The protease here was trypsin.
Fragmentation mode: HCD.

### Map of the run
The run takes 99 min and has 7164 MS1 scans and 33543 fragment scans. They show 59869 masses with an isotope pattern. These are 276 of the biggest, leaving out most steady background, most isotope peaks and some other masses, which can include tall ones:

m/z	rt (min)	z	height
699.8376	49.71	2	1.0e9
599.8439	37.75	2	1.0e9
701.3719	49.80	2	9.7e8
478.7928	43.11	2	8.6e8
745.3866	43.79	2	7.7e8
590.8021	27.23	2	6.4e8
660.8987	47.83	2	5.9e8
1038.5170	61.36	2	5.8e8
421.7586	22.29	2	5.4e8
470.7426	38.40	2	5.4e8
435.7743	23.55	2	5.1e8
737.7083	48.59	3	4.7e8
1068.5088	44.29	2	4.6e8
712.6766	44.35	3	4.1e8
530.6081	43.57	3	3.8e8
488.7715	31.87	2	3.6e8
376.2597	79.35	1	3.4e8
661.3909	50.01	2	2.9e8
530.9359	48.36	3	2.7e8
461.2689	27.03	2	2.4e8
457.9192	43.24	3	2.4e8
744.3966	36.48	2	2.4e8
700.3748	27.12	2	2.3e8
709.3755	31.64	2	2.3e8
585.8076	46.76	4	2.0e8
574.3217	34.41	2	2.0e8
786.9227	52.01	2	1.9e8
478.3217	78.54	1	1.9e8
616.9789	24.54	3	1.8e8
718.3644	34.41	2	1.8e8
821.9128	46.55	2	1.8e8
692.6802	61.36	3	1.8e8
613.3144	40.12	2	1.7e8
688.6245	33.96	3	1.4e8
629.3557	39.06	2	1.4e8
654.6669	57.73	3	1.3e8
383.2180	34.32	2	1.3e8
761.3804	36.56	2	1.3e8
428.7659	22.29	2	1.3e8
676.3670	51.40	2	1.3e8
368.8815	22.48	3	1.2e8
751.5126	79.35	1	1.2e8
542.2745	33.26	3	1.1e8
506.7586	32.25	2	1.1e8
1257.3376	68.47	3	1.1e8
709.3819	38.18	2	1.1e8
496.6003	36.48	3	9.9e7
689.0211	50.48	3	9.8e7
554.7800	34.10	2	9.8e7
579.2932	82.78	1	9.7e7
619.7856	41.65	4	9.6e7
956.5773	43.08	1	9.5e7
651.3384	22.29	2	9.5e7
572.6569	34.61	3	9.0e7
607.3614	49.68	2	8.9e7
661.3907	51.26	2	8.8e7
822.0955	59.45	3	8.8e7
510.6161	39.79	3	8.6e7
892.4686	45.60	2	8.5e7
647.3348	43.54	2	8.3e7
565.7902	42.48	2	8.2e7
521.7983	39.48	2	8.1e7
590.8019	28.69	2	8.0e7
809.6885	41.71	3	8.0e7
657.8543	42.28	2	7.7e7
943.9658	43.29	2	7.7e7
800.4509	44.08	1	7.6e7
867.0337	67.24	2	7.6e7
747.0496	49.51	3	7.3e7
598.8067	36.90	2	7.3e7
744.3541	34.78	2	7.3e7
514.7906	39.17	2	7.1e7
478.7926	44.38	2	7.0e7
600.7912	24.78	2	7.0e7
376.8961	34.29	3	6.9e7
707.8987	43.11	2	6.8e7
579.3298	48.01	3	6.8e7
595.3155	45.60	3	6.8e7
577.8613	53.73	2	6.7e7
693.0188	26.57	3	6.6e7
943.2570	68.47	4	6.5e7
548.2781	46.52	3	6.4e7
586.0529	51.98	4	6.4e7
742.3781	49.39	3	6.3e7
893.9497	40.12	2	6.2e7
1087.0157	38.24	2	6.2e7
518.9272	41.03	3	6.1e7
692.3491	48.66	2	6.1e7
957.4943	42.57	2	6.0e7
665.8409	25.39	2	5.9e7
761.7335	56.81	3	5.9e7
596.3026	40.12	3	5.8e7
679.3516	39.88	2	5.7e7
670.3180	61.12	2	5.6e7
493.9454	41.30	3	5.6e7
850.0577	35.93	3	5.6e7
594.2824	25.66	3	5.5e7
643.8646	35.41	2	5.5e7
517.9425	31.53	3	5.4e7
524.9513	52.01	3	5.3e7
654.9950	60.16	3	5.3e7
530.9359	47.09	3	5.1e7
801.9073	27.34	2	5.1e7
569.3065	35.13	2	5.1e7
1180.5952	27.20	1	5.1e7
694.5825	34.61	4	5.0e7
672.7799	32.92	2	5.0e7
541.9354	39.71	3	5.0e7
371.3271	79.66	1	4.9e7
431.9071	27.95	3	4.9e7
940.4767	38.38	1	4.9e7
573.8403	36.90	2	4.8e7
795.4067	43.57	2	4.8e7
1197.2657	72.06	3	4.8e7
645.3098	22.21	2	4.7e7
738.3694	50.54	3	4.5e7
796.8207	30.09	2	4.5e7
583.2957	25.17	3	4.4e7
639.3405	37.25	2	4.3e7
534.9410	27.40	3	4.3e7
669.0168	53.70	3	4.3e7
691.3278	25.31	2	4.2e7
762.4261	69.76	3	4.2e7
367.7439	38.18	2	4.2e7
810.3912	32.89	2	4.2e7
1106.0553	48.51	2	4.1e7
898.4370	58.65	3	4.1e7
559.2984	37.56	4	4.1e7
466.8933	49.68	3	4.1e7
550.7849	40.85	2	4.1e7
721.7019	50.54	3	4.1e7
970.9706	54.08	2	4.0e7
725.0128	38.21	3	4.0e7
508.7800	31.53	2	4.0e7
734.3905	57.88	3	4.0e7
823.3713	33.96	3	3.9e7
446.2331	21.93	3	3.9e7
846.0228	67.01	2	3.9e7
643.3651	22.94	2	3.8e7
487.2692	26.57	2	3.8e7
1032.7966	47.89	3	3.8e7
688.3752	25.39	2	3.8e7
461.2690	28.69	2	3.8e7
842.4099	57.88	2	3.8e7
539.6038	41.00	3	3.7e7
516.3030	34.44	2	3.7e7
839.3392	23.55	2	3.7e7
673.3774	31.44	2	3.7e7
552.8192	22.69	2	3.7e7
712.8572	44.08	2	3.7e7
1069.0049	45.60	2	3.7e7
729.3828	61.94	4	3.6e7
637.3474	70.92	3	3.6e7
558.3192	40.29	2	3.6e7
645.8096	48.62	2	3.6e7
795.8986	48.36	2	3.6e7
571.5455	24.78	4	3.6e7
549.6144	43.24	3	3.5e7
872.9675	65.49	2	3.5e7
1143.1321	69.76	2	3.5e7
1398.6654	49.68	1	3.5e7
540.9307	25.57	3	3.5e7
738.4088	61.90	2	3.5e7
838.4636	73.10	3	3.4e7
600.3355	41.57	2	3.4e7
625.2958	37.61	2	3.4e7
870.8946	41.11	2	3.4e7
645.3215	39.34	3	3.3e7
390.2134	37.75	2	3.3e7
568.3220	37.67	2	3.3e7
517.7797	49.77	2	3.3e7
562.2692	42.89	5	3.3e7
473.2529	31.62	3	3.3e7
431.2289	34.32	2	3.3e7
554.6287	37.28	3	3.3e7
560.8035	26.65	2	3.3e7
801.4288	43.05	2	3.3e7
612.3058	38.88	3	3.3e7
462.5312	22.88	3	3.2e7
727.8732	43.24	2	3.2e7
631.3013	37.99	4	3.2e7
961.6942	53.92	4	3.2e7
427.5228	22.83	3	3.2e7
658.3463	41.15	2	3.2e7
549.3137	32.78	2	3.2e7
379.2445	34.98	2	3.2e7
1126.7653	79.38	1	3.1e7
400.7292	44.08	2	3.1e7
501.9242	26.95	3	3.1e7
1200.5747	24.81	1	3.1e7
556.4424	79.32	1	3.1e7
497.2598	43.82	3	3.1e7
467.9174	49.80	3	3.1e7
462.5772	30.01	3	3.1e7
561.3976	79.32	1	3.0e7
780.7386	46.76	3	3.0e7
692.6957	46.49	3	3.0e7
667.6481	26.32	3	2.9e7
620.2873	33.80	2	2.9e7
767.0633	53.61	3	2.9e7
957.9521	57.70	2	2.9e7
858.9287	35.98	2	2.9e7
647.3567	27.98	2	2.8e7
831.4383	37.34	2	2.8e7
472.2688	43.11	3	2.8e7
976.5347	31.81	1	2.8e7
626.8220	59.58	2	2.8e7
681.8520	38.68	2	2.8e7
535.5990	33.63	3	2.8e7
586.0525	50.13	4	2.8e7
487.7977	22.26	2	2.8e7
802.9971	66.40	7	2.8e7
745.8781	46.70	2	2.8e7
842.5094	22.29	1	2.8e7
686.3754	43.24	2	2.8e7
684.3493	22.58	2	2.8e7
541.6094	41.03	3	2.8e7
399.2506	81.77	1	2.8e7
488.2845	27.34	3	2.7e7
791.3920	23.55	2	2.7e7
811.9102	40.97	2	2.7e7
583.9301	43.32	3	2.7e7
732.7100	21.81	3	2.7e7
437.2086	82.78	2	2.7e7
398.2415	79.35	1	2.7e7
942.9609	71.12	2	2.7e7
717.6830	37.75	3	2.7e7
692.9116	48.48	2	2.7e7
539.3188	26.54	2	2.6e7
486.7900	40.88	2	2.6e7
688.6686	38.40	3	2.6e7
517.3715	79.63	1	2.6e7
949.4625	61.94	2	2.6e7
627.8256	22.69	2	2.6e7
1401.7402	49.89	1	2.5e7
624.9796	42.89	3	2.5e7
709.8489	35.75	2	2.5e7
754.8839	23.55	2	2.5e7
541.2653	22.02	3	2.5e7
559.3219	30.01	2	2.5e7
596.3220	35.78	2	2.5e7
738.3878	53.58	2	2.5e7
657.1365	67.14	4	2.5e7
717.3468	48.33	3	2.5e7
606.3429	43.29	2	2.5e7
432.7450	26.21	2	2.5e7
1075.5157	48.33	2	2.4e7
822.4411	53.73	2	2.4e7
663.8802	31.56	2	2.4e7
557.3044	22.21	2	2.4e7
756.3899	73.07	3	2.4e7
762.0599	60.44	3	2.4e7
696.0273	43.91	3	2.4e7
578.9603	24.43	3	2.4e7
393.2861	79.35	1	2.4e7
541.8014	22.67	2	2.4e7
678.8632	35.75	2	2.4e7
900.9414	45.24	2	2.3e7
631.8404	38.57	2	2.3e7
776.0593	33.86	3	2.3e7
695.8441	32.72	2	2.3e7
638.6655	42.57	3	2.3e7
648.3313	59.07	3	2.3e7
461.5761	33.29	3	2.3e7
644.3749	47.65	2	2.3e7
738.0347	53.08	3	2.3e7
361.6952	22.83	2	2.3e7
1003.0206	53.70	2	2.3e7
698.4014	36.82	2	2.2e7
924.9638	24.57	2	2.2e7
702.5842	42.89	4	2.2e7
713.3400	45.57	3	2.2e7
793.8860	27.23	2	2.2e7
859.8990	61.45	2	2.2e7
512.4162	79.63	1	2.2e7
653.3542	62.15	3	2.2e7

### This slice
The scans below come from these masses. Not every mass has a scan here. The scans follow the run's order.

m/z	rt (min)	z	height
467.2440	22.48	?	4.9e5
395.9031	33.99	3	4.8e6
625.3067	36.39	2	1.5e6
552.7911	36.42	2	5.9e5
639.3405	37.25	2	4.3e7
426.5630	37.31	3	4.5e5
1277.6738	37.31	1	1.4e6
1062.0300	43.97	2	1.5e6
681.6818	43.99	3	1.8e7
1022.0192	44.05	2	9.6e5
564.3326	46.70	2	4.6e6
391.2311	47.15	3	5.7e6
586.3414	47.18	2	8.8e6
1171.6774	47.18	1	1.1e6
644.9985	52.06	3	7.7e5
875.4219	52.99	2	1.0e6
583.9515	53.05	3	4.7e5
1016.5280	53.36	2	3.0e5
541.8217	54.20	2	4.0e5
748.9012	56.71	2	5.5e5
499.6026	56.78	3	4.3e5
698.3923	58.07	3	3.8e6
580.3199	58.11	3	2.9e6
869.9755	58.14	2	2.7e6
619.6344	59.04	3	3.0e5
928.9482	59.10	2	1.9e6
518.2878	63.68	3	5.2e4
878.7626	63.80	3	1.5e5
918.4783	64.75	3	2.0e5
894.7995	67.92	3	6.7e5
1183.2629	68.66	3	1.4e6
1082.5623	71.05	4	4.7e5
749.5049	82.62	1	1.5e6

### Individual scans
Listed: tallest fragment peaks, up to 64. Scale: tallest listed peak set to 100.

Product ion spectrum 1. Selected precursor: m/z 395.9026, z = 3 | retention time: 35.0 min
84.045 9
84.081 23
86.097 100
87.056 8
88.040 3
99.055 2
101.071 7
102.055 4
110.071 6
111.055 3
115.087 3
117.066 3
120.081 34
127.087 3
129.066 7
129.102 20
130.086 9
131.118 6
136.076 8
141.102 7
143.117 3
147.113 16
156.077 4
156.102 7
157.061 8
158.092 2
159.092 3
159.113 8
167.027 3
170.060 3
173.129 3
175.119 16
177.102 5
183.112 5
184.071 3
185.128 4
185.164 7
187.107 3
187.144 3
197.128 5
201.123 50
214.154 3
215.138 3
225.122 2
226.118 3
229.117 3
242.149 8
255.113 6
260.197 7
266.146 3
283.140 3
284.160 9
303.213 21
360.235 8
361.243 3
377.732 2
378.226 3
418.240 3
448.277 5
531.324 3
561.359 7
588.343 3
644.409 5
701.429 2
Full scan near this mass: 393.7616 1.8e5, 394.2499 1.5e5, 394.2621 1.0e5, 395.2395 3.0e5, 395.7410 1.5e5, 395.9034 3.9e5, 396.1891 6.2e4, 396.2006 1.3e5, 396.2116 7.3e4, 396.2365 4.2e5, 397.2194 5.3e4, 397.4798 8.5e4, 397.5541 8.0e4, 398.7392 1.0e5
Peak identities: no ion series assigned
Ranking: not identified

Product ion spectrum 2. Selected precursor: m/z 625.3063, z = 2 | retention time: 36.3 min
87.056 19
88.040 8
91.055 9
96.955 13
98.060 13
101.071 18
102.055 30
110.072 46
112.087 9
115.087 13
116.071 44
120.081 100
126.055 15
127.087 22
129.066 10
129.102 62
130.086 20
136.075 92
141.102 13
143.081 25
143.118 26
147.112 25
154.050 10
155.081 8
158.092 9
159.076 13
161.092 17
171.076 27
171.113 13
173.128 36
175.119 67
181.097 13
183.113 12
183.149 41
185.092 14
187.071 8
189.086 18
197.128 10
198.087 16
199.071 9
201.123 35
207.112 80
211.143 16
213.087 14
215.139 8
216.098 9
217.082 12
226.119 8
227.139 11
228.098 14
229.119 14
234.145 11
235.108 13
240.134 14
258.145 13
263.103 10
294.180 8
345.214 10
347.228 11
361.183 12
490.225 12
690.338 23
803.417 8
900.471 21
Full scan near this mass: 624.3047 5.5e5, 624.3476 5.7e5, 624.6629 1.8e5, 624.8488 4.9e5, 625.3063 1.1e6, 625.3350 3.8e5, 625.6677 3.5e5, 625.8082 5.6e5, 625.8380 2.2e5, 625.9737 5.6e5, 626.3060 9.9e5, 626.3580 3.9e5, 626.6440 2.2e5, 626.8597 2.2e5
Peak identities: 120.08 (imm. F), 207.11 (a2), 175.12 (y1), 102.06 (imm. E), 690.34 (y6), 900.47 (y8), 235.11 (b2), 361.18 (y3), 490.23 (y4), 158.09 (y1-NH3), 112.09 (imm. R-NH3), 88.04 (imm. D), 803.42 (y7)
Ranking:
- SFDPITVEADR, 0.99

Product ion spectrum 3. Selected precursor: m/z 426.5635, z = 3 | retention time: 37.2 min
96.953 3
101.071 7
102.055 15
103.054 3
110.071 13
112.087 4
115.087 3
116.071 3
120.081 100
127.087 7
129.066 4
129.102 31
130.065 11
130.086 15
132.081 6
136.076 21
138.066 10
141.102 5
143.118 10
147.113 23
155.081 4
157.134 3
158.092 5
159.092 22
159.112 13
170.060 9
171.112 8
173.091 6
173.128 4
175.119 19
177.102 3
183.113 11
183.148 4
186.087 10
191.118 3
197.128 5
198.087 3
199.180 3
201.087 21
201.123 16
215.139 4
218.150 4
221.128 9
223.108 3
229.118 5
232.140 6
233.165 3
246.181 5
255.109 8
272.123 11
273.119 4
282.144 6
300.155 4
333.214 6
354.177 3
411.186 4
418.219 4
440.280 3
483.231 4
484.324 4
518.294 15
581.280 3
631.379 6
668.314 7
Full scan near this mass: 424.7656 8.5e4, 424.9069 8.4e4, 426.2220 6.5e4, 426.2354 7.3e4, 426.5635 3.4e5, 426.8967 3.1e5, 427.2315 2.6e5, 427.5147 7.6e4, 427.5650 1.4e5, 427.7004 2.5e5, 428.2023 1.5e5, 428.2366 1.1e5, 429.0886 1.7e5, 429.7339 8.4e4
Peak identities: 120.08 (imm. F), 129.10 (y1-H2O), 147.11 (y1), 201.12 (a2), 102.06 (a1), 518.29 (y5), 130.09 (y1-NH3), 272.12 (AEA internal), 255.11 (GQS-H2O internal), 101.07 (imm. Q), 282.14 (b3-H2O), 333.21 (y3), 631.38 (y6), 246.18 (y2), 229.12 (b2), 273.12 (GQS internal), 411.19 (b4-H2O), 300.16 (b3)
Ranking:
- EVAEAFLGQSVK, 0.99

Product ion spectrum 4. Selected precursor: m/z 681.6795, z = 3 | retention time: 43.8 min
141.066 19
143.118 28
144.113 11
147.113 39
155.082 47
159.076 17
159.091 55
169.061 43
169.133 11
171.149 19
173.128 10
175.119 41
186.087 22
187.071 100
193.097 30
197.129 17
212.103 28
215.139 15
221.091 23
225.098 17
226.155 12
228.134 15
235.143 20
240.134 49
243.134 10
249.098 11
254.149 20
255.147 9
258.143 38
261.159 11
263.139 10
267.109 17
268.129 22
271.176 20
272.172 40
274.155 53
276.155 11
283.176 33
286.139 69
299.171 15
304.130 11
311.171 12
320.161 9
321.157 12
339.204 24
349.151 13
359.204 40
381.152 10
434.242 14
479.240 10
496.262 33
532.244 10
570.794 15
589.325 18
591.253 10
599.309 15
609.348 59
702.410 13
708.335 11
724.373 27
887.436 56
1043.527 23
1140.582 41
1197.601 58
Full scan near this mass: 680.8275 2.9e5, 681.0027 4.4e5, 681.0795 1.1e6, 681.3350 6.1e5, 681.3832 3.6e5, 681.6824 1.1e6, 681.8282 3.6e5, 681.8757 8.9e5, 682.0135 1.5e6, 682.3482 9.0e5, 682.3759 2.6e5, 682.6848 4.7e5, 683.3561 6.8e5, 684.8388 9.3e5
Peak identities: 187.07 (b2), 286.14 (b3), 609.35 (y5), 1197.60 (y11), 887.44 (y7), 155.08 (GP internal), 169.06 (b2-H2O), 175.12 (y1), 1140.58 (y10), 272.17 (y2), 359.20 (y3), 258.14 (a3), 496.26 (y4), 193.10 (YG-CO internal), 212.10 (GPG internal), 724.37 (y6), 221.09 (YG internal), 1043.53 (y9), 268.13 (b3-H2O), 186.09 (GAG internal), 235.14 (VY-CO internal), 254.15 (PGV internal), 225.10 (HS internal), 159.08 (a2), 599.31 (y11 2+), 570.79 (y10 2+), 299.17 (GAGI internal), 228.13 (GIG internal), 349.15 (YGAG internal), 311.17 (GPGV internal), 532.24 (PGVYD internal), 479.24 (y4-NH3), 263.14 (VY internal), 255.15 (y2-NH3), 320.16 (VYG internal)
Ranking:
- EGVVYGAGIGPGVYDIHSPR, 0.99

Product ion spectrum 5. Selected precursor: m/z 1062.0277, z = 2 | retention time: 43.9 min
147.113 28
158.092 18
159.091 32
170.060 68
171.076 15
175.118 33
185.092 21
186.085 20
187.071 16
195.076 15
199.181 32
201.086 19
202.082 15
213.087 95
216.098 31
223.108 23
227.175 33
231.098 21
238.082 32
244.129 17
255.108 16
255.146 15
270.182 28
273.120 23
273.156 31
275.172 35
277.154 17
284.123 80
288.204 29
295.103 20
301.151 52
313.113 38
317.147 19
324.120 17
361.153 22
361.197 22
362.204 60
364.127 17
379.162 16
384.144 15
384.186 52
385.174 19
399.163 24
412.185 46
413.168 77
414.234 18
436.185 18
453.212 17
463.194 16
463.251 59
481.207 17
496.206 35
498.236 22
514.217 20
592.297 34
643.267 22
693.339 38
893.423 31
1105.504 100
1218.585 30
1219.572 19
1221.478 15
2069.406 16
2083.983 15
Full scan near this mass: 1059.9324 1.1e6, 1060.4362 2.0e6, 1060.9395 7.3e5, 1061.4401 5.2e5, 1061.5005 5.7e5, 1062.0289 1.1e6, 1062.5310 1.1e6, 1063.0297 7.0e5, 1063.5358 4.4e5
Peak identities: 1105.50 (y11), 284.12 (PDA internal), 413.17 (PDAE internal), 362.20 (y4), 463.25 (y5), 301.15 (GSGV internal), 693.34 (y7), 275.17 (y3), 592.30 (y6), 893.42 (y9), 216.10 (SGA internal), 1218.59 (y12), 270.18 (GVI internal), 147.11 (y1), 223.11 (a2), 273.12 (SQG internal), 361.15 (b3-H2O), 514.22 (PDAET internal), 317.15 (TSGA internal), 436.19 (b4), 244.13 (SGV internal), 255.11 (SQG-H2O internal), 379.16 (b3), 202.08 (GSG internal)
Ranking:
- YSQGSGVILLPDAETETSGAK, 0.99

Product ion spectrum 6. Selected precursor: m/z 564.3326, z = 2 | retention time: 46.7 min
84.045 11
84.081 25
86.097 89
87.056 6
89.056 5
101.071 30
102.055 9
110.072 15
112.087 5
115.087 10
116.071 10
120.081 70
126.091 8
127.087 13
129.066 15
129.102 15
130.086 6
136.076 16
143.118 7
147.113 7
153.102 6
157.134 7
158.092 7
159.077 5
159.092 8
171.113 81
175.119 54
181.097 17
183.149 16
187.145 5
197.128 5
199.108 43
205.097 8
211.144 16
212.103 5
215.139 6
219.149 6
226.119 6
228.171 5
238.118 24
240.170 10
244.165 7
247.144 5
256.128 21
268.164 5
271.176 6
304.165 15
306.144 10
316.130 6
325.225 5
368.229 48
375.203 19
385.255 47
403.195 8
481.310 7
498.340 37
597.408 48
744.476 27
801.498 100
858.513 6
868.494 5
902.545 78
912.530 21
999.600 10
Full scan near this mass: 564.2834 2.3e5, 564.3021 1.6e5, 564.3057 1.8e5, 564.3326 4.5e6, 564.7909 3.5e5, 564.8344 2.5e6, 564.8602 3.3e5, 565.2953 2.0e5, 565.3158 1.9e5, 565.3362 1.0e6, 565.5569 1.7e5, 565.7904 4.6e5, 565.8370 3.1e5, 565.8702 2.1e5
Peak identities: 801.50 (y7), 86.10 (imm. L/I), 171.11 (PT-CO internal), 902.55 (y8), 120.08 (imm. F), 175.12 (y1), 368.23 (y3-NH3), 597.41 (y5), 385.26 (y3), 199.11 (PT internal), 498.34 (y4), 101.07 (a2), 744.48 (y6), 238.12 (PTG-H2O internal), 256.13 (PTG internal), 181.10 (PT-H2O internal), 183.15 (LP-CO internal), 211.14 (LP internal), 129.07 (b2), 304.17 (GFV internal), 306.14 (TGF internal), 999.60 (y9), 403.20 (PTGF internal), 205.10 (GF internal), 158.09 (y1-NH3), 481.31 (y4-NH3), 226.12 (b3), 219.15 (FV-CO internal), 271.18 (y2-NH3), 159.08 (TG internal), 112.09 (imm. R-NH3), 247.14 (FV internal)
Ranking:
- GAPTGFVLPIR, 0.99

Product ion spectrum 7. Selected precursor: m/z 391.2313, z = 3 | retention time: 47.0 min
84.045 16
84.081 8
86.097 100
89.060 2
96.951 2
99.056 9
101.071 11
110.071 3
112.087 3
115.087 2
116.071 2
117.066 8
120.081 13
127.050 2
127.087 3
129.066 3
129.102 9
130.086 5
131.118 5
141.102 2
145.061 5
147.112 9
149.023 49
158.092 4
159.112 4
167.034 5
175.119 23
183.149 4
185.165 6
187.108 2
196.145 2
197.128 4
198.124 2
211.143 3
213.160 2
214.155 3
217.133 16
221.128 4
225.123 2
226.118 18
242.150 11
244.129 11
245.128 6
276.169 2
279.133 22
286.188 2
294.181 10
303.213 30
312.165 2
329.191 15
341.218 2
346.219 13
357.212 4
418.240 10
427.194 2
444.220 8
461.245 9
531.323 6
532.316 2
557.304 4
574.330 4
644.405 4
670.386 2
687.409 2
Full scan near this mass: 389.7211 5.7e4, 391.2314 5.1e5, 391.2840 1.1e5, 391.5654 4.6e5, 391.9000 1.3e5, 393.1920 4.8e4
Peak identities: 86.10 (imm. L/I), 303.21 (y2), 84.05 (imm. Q-NH3), 242.15 (b2), 101.07 (a1), 418.24 (y3), 147.11 (y1), 129.10 (y1-H2O), 84.08 (imm. K-NH3), 130.09 (y1-NH3), 357.21 (LDK internal), 574.33 (y5), 557.30 (y5-NH3), 214.16 (a2), 112.09 (imm. R-NH3), 225.12 (b2-NH3), 670.39 (y6-NH3), 286.19 (y2-NH3), 687.41 (y6)
Ranking:
- QLDKLGVDRK, 0.99

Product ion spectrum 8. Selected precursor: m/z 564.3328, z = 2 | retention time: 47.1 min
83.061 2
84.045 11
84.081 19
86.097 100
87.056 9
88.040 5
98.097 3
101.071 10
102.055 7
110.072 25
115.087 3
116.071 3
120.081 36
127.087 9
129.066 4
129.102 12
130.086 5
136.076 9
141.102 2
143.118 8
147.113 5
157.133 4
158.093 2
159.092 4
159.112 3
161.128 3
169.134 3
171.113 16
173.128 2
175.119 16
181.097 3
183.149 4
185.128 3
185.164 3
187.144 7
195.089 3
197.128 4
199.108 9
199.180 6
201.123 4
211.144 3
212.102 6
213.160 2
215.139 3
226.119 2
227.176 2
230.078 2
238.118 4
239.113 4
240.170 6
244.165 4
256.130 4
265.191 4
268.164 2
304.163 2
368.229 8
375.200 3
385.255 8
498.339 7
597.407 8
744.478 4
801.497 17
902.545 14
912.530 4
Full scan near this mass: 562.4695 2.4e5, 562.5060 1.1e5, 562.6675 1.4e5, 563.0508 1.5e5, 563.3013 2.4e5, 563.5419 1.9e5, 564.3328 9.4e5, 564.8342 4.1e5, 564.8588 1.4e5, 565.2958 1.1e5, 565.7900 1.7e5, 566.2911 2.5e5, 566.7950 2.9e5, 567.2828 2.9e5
The same precursor as scan 6 and at about the same time. The peaks in common include scan 6's b3, y1, y3, y4, y5, y6, y7 and y8.
Peak identities: 86.10 (imm. L/I), 120.08 (imm. F), 801.50 (y7), 175.12 (y1), 171.11 (PT-CO internal), 902.55 (y8), 101.07 (a2), 199.11 (PT internal), 368.23 (y3-NH3), 385.26 (y3), 597.41 (y5), 498.34 (y4), 744.48 (y6), 256.13 (PTG internal), 238.12 (PTG-H2O internal), 183.15 (LP-CO internal), 129.07 (b2), 211.14 (LP internal), 181.10 (PT-H2O internal), 185.16 (VL-CO internal), 304.16 (GFV internal), 213.16 (VL internal), 226.12 (b3), 158.09 (y1-NH3)
Ranking:
- GAPTGFVLPIR, 0.99

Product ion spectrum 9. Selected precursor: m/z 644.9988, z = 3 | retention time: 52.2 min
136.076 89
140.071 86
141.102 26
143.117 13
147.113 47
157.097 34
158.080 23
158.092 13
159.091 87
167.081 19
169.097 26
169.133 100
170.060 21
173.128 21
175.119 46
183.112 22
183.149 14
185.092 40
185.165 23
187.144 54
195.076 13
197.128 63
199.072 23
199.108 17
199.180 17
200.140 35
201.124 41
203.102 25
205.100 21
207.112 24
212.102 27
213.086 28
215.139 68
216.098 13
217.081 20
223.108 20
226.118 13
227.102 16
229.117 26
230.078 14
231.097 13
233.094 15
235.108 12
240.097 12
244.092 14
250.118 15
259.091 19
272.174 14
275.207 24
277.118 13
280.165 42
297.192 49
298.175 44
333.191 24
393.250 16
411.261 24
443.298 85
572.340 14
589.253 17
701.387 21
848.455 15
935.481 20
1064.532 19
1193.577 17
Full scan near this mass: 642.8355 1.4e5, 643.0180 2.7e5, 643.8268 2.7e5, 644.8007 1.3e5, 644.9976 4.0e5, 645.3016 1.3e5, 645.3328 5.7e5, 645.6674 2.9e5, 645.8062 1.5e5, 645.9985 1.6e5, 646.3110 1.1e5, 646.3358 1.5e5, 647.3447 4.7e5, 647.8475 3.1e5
Peak identities: 443.30 (y4), 147.11 (y1), 213.09 (b2-H2O), 203.10 (a2), 275.21 (y2), 701.39 (y6), 935.48 (y8), 1064.53 (y9), 1193.58 (y10), 848.46 (y7), 572.34 (y5), 231.10 (b2)
Ranking:
- ETPVTLVEESFEEPAKK, 0.99

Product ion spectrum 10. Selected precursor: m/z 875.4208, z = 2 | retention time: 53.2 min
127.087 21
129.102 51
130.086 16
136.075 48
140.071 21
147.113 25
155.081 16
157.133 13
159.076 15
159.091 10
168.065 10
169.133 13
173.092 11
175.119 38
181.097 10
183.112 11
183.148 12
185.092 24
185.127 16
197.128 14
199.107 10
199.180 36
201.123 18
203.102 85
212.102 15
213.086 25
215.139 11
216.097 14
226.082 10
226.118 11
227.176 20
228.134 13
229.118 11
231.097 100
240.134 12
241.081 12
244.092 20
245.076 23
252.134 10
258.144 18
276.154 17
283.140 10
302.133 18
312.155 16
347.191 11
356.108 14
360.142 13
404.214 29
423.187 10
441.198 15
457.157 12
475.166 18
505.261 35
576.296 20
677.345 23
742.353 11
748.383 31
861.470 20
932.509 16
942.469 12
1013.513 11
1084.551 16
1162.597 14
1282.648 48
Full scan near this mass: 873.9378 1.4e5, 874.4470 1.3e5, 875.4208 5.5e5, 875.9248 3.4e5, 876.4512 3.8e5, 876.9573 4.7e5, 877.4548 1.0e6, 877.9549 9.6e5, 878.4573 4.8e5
Peak identities: 231.10 (b2), 203.10 (a2), 129.10 (y1-H2O), 505.26 (y5), 748.38 (y8), 404.21 (y4), 213.09 (b2-H2O), 147.11 (y1), 245.08 (ED internal), 677.35 (y7), 576.30 (y6), 861.47 (y9), 475.17 (b4), 258.14 (y2-H2O), 201.12 (DL-CO internal), 302.13 (TEA internal), 276.15 (y2), 932.51 (y10), 155.08 (AT-H2O internal), 185.13 (AI internal), 130.09 (y1-NH3), 159.08 (TG internal), 1162.60 (y12), 197.13 (LT-H2O internal), 360.14 (b3), 157.13 (AI-CO internal), 457.16 (b4-H2O), 173.09 (AT internal), 347.19 (y3), 215.14 (LT internal), 229.12 (DL internal)
Ranking:
- TEEDLTEAIATATGAEK, 0.99

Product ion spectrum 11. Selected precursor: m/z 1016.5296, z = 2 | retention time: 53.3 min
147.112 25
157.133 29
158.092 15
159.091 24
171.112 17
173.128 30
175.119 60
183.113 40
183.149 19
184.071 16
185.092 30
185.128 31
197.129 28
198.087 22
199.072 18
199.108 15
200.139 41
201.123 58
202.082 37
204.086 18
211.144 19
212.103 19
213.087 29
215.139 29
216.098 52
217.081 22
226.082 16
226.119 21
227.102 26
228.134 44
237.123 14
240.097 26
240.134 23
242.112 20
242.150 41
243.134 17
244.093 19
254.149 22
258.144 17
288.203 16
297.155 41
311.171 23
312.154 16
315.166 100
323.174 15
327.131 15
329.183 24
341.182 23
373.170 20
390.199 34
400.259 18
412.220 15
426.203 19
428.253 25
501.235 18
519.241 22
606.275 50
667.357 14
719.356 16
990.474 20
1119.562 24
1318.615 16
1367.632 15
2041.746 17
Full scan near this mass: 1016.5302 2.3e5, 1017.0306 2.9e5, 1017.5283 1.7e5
Peak identities: 315.17 (b3), 201.12 (b2), 606.28 (y5), 297.16 (b3-H2O), 183.11 (b2-H2O), 390.20 (y3), 173.13 (a2), 147.11 (y1), 428.25 (b4), 329.18 (LQS internal), 311.17 (LQS-H2O internal), 519.24 (y4), 373.17 (y3-NH3), 400.26 (a4), 501.24 (y4-H2O), 258.14 (y2-H2O), 719.36 (y6)
Ranking:
- LSNLQSATVALSQISENEK, 0.90

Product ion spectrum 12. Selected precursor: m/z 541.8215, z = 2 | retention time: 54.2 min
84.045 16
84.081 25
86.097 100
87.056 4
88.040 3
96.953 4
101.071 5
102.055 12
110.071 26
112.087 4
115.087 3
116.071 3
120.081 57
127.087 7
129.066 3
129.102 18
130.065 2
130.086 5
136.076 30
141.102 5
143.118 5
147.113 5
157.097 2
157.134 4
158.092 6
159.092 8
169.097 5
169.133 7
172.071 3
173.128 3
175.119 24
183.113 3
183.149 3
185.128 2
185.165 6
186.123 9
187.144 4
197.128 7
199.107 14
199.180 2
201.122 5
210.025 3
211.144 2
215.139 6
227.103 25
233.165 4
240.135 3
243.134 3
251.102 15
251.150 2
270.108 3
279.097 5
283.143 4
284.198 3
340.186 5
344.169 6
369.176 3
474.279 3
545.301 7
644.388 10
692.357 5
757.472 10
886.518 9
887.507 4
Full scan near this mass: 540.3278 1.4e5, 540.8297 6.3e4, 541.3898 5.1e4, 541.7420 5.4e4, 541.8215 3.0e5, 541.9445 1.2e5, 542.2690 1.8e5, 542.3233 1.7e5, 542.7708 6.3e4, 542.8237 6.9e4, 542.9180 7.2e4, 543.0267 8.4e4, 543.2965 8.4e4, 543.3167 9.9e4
Peak identities: 86.10 (imm. L/I), 175.12 (y1), 84.05 (imm. E-H2O), 102.06 (imm. E), 644.39 (y5), 757.47 (y6), 886.52 (y7), 159.09 (imm. W), 169.13 (a2), 197.13 (b2), 158.09 (y1-NH3), 344.17 (y2-NH3), 340.19 (PEI internal), 112.09 (imm. R-NH3), 474.28 (y3), 284.20 (IVA internal)
Ranking:
- VPEIVAIWR, 0.99

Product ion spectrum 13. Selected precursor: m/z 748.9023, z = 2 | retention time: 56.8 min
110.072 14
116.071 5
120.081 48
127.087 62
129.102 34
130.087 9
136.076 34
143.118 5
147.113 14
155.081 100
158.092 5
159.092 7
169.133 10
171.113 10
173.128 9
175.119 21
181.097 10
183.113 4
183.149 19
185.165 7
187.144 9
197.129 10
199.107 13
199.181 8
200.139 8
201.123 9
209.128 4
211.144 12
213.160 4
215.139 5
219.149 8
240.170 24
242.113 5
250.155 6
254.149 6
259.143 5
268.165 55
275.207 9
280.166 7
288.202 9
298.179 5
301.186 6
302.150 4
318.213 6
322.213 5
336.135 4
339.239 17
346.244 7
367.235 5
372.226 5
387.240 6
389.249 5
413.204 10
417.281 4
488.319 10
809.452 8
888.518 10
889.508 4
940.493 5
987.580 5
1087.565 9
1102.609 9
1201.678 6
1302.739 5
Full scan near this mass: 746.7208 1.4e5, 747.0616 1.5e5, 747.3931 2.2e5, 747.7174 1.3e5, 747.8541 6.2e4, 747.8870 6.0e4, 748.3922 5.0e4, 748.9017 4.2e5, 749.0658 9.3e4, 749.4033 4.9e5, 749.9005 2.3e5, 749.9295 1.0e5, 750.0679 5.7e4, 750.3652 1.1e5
Peak identities: no ion series assigned
Ranking: no peptide assigned

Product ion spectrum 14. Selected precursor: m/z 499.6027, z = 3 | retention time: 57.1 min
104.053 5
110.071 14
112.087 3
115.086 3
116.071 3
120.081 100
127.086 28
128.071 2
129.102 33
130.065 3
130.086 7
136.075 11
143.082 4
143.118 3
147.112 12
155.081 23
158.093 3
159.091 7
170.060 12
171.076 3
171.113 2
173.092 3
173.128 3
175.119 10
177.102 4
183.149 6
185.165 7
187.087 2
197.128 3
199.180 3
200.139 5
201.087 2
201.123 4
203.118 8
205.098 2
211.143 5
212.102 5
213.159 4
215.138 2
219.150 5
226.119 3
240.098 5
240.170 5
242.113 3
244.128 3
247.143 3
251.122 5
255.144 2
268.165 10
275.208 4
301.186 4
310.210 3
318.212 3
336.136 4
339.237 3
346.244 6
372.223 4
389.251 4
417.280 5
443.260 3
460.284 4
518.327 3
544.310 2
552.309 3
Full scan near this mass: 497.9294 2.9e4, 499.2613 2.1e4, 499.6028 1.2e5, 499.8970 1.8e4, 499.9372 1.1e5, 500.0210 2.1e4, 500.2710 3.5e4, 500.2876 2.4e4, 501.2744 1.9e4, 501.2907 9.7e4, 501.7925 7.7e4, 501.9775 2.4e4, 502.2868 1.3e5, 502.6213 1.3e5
Peak identities: 120.08 (imm. F), 129.10 (y1-H2O), 127.09 (a2), 155.08 (b2), 147.11 (y1), 268.17 (b3), 130.09 (y1-NH3), 185.17 (LV-CO internal), 183.15 (PL-CO internal), 219.15 (VF-CO internal), 104.05 (imm. M), 240.17 (a3), 211.14 (PL internal), 389.25 (y3), 460.28 (y4), 213.16 (LV internal), 177.10 (GF-CO internal), 372.22 (y3-NH3), 143.08 (AA internal), 301.19 (y2-NH3), 336.14 (FMG internal), 115.09 (AA-CO internal), 173.09 (TA internal), 226.12 (TAA-H2O internal), 318.21 (y2), 247.14 (VF internal), 443.26 (y4-NH3), 244.13 (TAA internal), 310.21 (PLV internal), 205.10 (GF internal), 544.31 (y5-NH3)
Ranking:
- GPLVFMGFSTAAK[+43.0058]K, 0.40

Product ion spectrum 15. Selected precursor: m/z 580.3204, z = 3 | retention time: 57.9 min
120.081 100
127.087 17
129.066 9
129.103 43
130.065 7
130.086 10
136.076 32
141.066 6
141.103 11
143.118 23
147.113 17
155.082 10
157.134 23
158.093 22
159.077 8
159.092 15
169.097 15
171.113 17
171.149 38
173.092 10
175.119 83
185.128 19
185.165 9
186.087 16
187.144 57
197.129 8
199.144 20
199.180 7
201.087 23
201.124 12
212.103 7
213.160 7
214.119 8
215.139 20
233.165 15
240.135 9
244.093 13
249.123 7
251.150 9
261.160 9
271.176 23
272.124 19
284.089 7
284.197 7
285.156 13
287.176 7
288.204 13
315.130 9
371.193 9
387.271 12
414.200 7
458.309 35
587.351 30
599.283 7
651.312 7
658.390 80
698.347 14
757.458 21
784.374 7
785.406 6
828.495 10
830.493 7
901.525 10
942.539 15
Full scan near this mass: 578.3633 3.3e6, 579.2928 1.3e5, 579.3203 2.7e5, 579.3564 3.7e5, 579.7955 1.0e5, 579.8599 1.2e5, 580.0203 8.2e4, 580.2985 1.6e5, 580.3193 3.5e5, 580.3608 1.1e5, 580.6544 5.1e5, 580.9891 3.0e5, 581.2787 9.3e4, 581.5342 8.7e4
Peak identities: 175.12 (y1), 658.39 (y6), 171.15 (a2), 458.31 (y4), 587.35 (y5), 271.18 (y2-NH3), 158.09 (y1-NH3), 757.46 (y7), 199.14 (b2), 272.12 (AEA internal), 942.54 (y9), 698.35 (b7), 285.16 (VGQ internal), 288.20 (y2), 387.27 (y3), 828.50 (y8), 315.13 (DQA internal), 371.19 (AVAE internal), 414.20 (DQAV internal), 284.20 (AVL internal)
Ranking:
- VVGQDQAVNAVAEAVLR, 0.99

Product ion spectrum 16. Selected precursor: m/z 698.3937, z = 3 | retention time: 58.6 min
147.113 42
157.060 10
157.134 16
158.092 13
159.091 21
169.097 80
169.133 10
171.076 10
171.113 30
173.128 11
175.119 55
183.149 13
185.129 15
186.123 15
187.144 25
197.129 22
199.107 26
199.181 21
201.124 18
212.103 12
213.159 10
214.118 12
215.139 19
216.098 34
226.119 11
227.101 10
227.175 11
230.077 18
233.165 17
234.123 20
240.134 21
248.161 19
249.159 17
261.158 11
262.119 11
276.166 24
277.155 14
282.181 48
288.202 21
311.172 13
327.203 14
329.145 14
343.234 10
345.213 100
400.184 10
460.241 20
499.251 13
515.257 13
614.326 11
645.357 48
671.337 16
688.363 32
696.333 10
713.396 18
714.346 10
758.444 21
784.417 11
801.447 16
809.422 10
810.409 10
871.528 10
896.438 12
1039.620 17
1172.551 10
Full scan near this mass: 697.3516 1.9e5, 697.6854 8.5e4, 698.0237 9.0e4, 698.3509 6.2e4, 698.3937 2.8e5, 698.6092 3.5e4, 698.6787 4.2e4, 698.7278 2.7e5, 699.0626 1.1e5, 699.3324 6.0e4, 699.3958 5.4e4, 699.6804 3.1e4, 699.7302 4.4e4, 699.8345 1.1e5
Peak identities: no ion series assigned
Ranking: no reliable match

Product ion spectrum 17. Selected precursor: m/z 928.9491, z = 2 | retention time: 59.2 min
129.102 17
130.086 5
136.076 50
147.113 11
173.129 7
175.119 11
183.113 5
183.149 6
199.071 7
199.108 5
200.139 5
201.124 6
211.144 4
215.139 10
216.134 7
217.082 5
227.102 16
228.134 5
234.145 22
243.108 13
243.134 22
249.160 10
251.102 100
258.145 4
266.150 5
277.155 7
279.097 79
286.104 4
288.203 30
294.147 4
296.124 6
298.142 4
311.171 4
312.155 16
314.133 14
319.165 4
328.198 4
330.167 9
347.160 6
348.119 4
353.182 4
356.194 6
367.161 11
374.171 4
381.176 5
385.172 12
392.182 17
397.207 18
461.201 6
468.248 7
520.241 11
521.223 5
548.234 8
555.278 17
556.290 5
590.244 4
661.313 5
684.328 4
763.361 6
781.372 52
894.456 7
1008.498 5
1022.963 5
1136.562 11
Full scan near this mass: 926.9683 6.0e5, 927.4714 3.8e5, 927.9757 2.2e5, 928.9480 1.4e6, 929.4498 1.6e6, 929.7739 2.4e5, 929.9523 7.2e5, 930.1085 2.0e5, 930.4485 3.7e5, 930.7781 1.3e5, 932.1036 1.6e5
Peak identities: 251.10 (a2), 279.10 (b2), 781.37 (y7), 136.08 (imm. Y), 234.15 (y2), 243.13 (LE internal), 397.21 (y3), 555.28 (y5), 392.18 (b3), 129.10 (y1-H2O), 312.16 (LES-H2O internal), 227.10 (PE internal), 314.13 (PES internal), 243.11 (GAN internal), 385.17 (PESA internal), 147.11 (y1), 1136.56 (y11), 249.16 (YL-CO internal), 215.14 (LE-CO internal), 330.17 (LES internal), 548.23 (PESAY internal), 468.25 (y4), 173.13 (SL-CO internal), 277.16 (YL internal), 199.07 (ES-H2O internal), 216.13 (y2-H2O), 894.46 (y8), 201.12 (SL internal), 763.36 (y7-H2O), 356.19 (LGAN internal), 183.15 (LP-CO internal), 296.12 (PES-H2O internal), 1008.50 (y9), 199.11 (PE-CO internal), 130.09 (y1-NH3), 521.22 (b4), 217.08 (ES internal), 228.13 (NL internal), 200.14 (NL-CO internal), 183.11 (SL-H2O internal), 590.24 (b5-H2O), 211.14 (LP internal), 258.15 (SLG internal), 374.17 (b3-H2O)
Ranking:
- DYLESLGANLPESAYSK, 0.99

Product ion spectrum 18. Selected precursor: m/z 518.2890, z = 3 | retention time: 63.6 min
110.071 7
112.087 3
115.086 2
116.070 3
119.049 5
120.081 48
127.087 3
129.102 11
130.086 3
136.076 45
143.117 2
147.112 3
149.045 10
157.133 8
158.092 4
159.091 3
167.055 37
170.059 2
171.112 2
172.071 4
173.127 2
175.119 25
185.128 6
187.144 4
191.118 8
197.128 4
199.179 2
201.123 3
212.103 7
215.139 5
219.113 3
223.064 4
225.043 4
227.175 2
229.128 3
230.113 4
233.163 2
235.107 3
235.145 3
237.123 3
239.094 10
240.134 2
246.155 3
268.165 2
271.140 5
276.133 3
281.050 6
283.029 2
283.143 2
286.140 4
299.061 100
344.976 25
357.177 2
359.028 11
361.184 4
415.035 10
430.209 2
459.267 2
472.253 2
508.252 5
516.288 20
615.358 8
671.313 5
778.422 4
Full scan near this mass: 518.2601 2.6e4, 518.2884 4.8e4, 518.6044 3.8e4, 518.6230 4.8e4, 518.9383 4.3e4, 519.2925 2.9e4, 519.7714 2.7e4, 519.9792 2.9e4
Peak identities: 120.08 (imm. F), 136.08 (imm. Y), 175.12 (y1), 516.29 (y5), 191.12 (a2), 615.36 (y6), 271.14 (VGN internal), 158.09 (y1-NH3), 778.42 (y7), 112.09 (imm. R-NH3), 219.11 (b2), 246.16 (y2), 229.13 (y2-NH3), 459.27 (y4), 430.21 (b4-H2O)
Ranking:
- AFQTLLTYVGNVAR, 0.99

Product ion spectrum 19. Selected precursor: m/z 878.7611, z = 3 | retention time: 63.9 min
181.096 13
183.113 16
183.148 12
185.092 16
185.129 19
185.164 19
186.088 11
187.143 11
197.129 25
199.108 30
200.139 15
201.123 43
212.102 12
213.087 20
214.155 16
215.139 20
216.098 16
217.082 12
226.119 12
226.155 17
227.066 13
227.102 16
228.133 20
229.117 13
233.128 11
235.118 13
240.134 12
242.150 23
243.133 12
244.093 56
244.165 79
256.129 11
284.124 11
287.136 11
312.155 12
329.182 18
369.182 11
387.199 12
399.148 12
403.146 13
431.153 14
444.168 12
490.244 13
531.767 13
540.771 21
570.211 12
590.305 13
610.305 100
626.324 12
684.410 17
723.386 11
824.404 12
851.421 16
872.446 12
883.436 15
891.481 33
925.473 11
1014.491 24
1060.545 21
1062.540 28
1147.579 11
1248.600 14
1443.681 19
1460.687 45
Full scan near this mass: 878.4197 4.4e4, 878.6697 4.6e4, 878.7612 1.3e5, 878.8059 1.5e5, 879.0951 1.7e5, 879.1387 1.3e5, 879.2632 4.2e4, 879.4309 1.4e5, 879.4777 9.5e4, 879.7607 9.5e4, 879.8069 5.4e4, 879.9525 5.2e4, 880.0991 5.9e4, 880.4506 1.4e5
Peak identities: 610.31 (y5), 244.09 (b2), 1460.69 (y14), 891.48 (y8), 1062.54 (y10), 1443.68 (y14-NH3), 329.18 (SIQ internal), 216.10 (a2), 851.42 (y16 2+), 1248.60 (y12), 431.15 (b4-NH3), 227.07 (b2-NH3), 490.24 (FGVW internal), 531.77 (y10 2+), 570.21 (PDADGN internal), 399.15 (PDAD internal), 387.20 (WSI internal), 723.39 (y6), 284.12 (PDA internal)
Ranking:
- DQFGVWSIQIPDADGNPAIPHNSR, 0.90

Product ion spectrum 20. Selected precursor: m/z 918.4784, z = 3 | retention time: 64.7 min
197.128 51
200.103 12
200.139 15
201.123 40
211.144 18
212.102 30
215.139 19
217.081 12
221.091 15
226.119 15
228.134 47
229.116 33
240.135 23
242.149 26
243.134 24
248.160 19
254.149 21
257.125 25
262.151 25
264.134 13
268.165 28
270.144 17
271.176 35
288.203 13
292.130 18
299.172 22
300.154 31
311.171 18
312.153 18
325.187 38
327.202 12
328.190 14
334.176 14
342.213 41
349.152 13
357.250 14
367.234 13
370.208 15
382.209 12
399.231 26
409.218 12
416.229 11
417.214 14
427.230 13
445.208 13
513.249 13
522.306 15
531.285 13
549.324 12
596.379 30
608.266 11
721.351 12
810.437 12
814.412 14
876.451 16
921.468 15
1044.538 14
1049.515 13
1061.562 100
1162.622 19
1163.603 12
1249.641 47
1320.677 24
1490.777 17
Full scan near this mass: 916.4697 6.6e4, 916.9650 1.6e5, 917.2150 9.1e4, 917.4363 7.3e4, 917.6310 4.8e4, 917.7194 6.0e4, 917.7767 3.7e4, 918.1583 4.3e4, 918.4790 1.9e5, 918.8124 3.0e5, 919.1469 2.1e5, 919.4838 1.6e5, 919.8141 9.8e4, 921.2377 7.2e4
Peak identities: 342.21 (a5), 271.18 (a4), 242.15 (b3), 299.17 (b4), 248.16 (y2), 522.31 (b7-H2O), 370.21 (b5), 427.23 (b6), 810.44 (y7), 409.22 (b6-H2O), 549.32 (y5)
Ranking:
- GLAGAGLEVVQYGLASTPAM[+57.0215]FNSTLTK, 0.25
- GLAGAGLE[+57.0215]VVQYGLASTPAMFNSTLTK, 0.05
The doubt is over which residue is modified.

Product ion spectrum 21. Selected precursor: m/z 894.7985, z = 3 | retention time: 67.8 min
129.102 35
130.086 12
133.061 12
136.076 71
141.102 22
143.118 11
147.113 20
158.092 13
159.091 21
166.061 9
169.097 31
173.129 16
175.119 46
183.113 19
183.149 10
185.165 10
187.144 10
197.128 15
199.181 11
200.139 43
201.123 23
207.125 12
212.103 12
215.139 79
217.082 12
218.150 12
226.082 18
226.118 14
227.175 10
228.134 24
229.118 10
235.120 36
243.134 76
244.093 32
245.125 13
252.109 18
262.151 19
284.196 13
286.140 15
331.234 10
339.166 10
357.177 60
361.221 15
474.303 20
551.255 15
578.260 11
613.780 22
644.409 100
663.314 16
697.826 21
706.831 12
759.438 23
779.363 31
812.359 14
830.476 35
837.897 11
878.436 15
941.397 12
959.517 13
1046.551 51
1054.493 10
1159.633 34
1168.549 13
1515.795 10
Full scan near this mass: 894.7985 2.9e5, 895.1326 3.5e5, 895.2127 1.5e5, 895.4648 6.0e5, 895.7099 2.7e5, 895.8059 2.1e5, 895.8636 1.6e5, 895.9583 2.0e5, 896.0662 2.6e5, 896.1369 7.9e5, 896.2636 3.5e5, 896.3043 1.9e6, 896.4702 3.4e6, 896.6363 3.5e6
Peak identities: 644.41 (y6), 215.14 (a2), 243.13 (b2), 357.18 (b3), 1046.55 (y10), 175.12 (y1), 200.14 (NI-CO internal), 830.48 (y8), 1159.63 (y11), 244.09 (EN internal), 228.13 (NI internal), 759.44 (y7), 201.12 (LS internal), 474.30 (y4), 262.15 (y2), 183.11 (LS-H2O internal), 252.11 (NH internal), 226.08 (EN-H2O internal), 173.13 (LS-CO internal), 361.22 (y3), 286.14 (DGI internal), 245.13 (y2-NH3), 284.20 (GII internal), 959.52 (y9), 158.09 (y1-NH3), 217.08 (SE internal), 199.18 (IL-CO internal), 1515.80 (y14), 227.18 (IL internal), 339.17 (b3-H2O)
Ranking:
- IENIEGLNHFNEILSEADGIIVSR, 0.99

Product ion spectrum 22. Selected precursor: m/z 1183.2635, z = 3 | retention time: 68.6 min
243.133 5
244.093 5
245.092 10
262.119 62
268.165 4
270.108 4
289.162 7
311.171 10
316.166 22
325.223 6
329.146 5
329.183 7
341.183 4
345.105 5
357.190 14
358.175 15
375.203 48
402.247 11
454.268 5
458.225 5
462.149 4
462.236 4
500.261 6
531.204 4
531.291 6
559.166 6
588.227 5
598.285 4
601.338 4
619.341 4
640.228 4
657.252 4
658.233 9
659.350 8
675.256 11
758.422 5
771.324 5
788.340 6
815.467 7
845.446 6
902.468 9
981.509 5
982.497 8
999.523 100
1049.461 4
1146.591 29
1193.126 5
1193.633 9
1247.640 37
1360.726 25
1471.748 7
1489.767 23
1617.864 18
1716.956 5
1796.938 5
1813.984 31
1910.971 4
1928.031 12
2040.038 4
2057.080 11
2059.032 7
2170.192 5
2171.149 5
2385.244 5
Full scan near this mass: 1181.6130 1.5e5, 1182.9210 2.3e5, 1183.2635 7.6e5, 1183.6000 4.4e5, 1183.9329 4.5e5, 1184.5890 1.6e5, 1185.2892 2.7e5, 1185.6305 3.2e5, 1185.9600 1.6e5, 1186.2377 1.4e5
Peak identities: 999.52 (y9), 262.12 (b2), 375.20 (b3), 1247.64 (y11), 1813.98 (y16), 1146.59 (y10), 1360.73 (y12), 1489.77 (y13), 1617.86 (y14), 358.18 (b3-NH3), 357.19 (b3-H2O), 1928.03 (y17), 402.25 (y3), 2057.08 (y18), 245.09 (b2-NH3), 311.17 (NPV internal), 902.47 (y8), 1193.63 (y21 2+ isotope), 982.50 (y9-NH3), 659.35 (y5), 329.18 (ISQ internal), 1471.75 (y13-H2O), 289.16 (y2), 531.29 (y4), 325.22 (PVK internal), 845.45 (y7), 500.26 (y9 2+), 758.42 (y6), 2385.24 (y21), 454.27 (PVKE internal), 244.09 (EN internal), 1193.13 (y21 2+), 345.11 (DDN internal), 458.23 (SQIE internal), 329.15 (DNV internal), 981.51 (y9-H2O), 243.13 (IE internal), 462.24 (b4), 598.29 (PGSVQE internal), 1049.46 (b10), 341.18 (PGSV internal)
Ranking:
- NFLSGSDDNVISQIENPVKELTFPGSVQEINR with an M+1 precursor, 0.90

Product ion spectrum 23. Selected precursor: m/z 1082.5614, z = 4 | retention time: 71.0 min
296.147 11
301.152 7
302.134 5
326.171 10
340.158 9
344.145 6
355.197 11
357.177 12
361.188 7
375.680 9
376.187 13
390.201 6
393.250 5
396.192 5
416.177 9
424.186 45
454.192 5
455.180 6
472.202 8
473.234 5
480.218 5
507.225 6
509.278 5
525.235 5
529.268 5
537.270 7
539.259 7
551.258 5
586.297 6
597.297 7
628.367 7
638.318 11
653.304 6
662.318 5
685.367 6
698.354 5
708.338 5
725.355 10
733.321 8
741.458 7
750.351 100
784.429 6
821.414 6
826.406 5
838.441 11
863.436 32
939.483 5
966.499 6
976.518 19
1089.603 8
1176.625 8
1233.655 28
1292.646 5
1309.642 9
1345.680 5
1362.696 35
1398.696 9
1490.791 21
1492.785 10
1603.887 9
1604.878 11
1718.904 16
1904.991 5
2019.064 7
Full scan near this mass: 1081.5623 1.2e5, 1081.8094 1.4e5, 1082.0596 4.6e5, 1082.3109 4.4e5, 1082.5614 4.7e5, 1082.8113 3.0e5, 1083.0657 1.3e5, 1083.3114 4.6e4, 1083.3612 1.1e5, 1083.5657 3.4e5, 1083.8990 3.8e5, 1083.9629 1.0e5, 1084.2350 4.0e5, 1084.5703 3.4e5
Peak identities: 750.35 (y6), 424.19 (b3), 863.44 (y7), 1233.66 (y11), 1490.79 (y13), 976.52 (y8), 1718.90 (y15), 376.19 (DIF internal), 357.18 (LQD internal), 355.20 (PEK internal), 1604.88 (y14 isotope), 638.32 (b5), 725.36 (PEKNQQ internal), 1603.89 (y14), 416.18 (NSVD internal), 375.68 (y6 2+), 472.20 (QDLD internal), 1089.60 (y9), 1176.63 (y10), 733.32 (y6-NH3), 539.26 (y4), 537.27 (b4), 597.30 (PEKNQ internal), 361.19 (FVN internal), 2019.06 (y18), 301.15 (VNS internal), 344.15 (DLD internal), 390.20 (FEI internal), 653.30 (y5), 509.28 (a4), 302.13 (SVD internal), 1345.68 (y12-NH3), 396.19 (a3), 1904.99 (y17)
Ranking:
- FFEITPEKNQQLQDLDIFVNSVDIKEGSLLLPNYNSR with an M+3 precursor, 0.95

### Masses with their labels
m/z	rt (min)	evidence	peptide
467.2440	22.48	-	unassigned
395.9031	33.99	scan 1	unassigned
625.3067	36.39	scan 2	SFDPITVEADR
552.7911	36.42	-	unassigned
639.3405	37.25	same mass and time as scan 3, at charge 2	EVAEAFLGQSVK
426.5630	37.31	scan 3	EVAEAFLGQSVK
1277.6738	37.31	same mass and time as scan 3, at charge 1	EVAEAFLGQSVK
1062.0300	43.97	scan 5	YSQGSGVILLPDAETETSGAK
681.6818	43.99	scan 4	EGVVYGAGIGPGVYDIHSPR
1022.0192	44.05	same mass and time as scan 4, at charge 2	EGVVYGAGIGPGVYDIHSPR
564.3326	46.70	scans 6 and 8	GAPTGFVLPIR
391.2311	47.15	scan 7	QLDKLGVDRK
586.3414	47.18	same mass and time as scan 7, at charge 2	QLDKLGVDRK
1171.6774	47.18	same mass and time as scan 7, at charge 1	QLDKLGVDRK
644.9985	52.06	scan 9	ETPVTLVEESFEEPAKK
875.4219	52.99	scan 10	TEEDLTEAIATATGAEK
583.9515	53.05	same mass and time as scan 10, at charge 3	TEEDLTEAIATATGAEK
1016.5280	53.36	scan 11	LSNLQSATVALSQISENEK
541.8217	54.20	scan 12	VPEIVAIWR
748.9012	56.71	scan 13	unassigned
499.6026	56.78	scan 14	GPLVFMGFSTAAK[+43.0058]K (only a guess)
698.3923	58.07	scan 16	unassigned
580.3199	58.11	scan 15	VVGQDQAVNAVAEAVLR
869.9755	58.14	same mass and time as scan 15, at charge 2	VVGQDQAVNAVAEAVLR
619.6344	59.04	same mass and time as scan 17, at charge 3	DYLESLGANLPESAYSK
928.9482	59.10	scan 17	DYLESLGANLPESAYSK
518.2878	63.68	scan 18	AFQTLLTYVGNVAR
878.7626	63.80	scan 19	DQFGVWSIQIPDADGNPAIPHNSR
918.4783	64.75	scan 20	GLAGAGLEVVQYGLASTPAM[+57.0215]FNSTLTK (only a guess)
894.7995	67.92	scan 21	IENIEGLNHFNEILSEADGIIVSR
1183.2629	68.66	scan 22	NFLSGSDDNVISQIENPVKELTFPGSVQEINR with an M+1 precursor
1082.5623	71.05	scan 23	FFEITPEKNQQLQDLDIFVNSVDIKEGSLLLPNYNSR with an M+3 precursor
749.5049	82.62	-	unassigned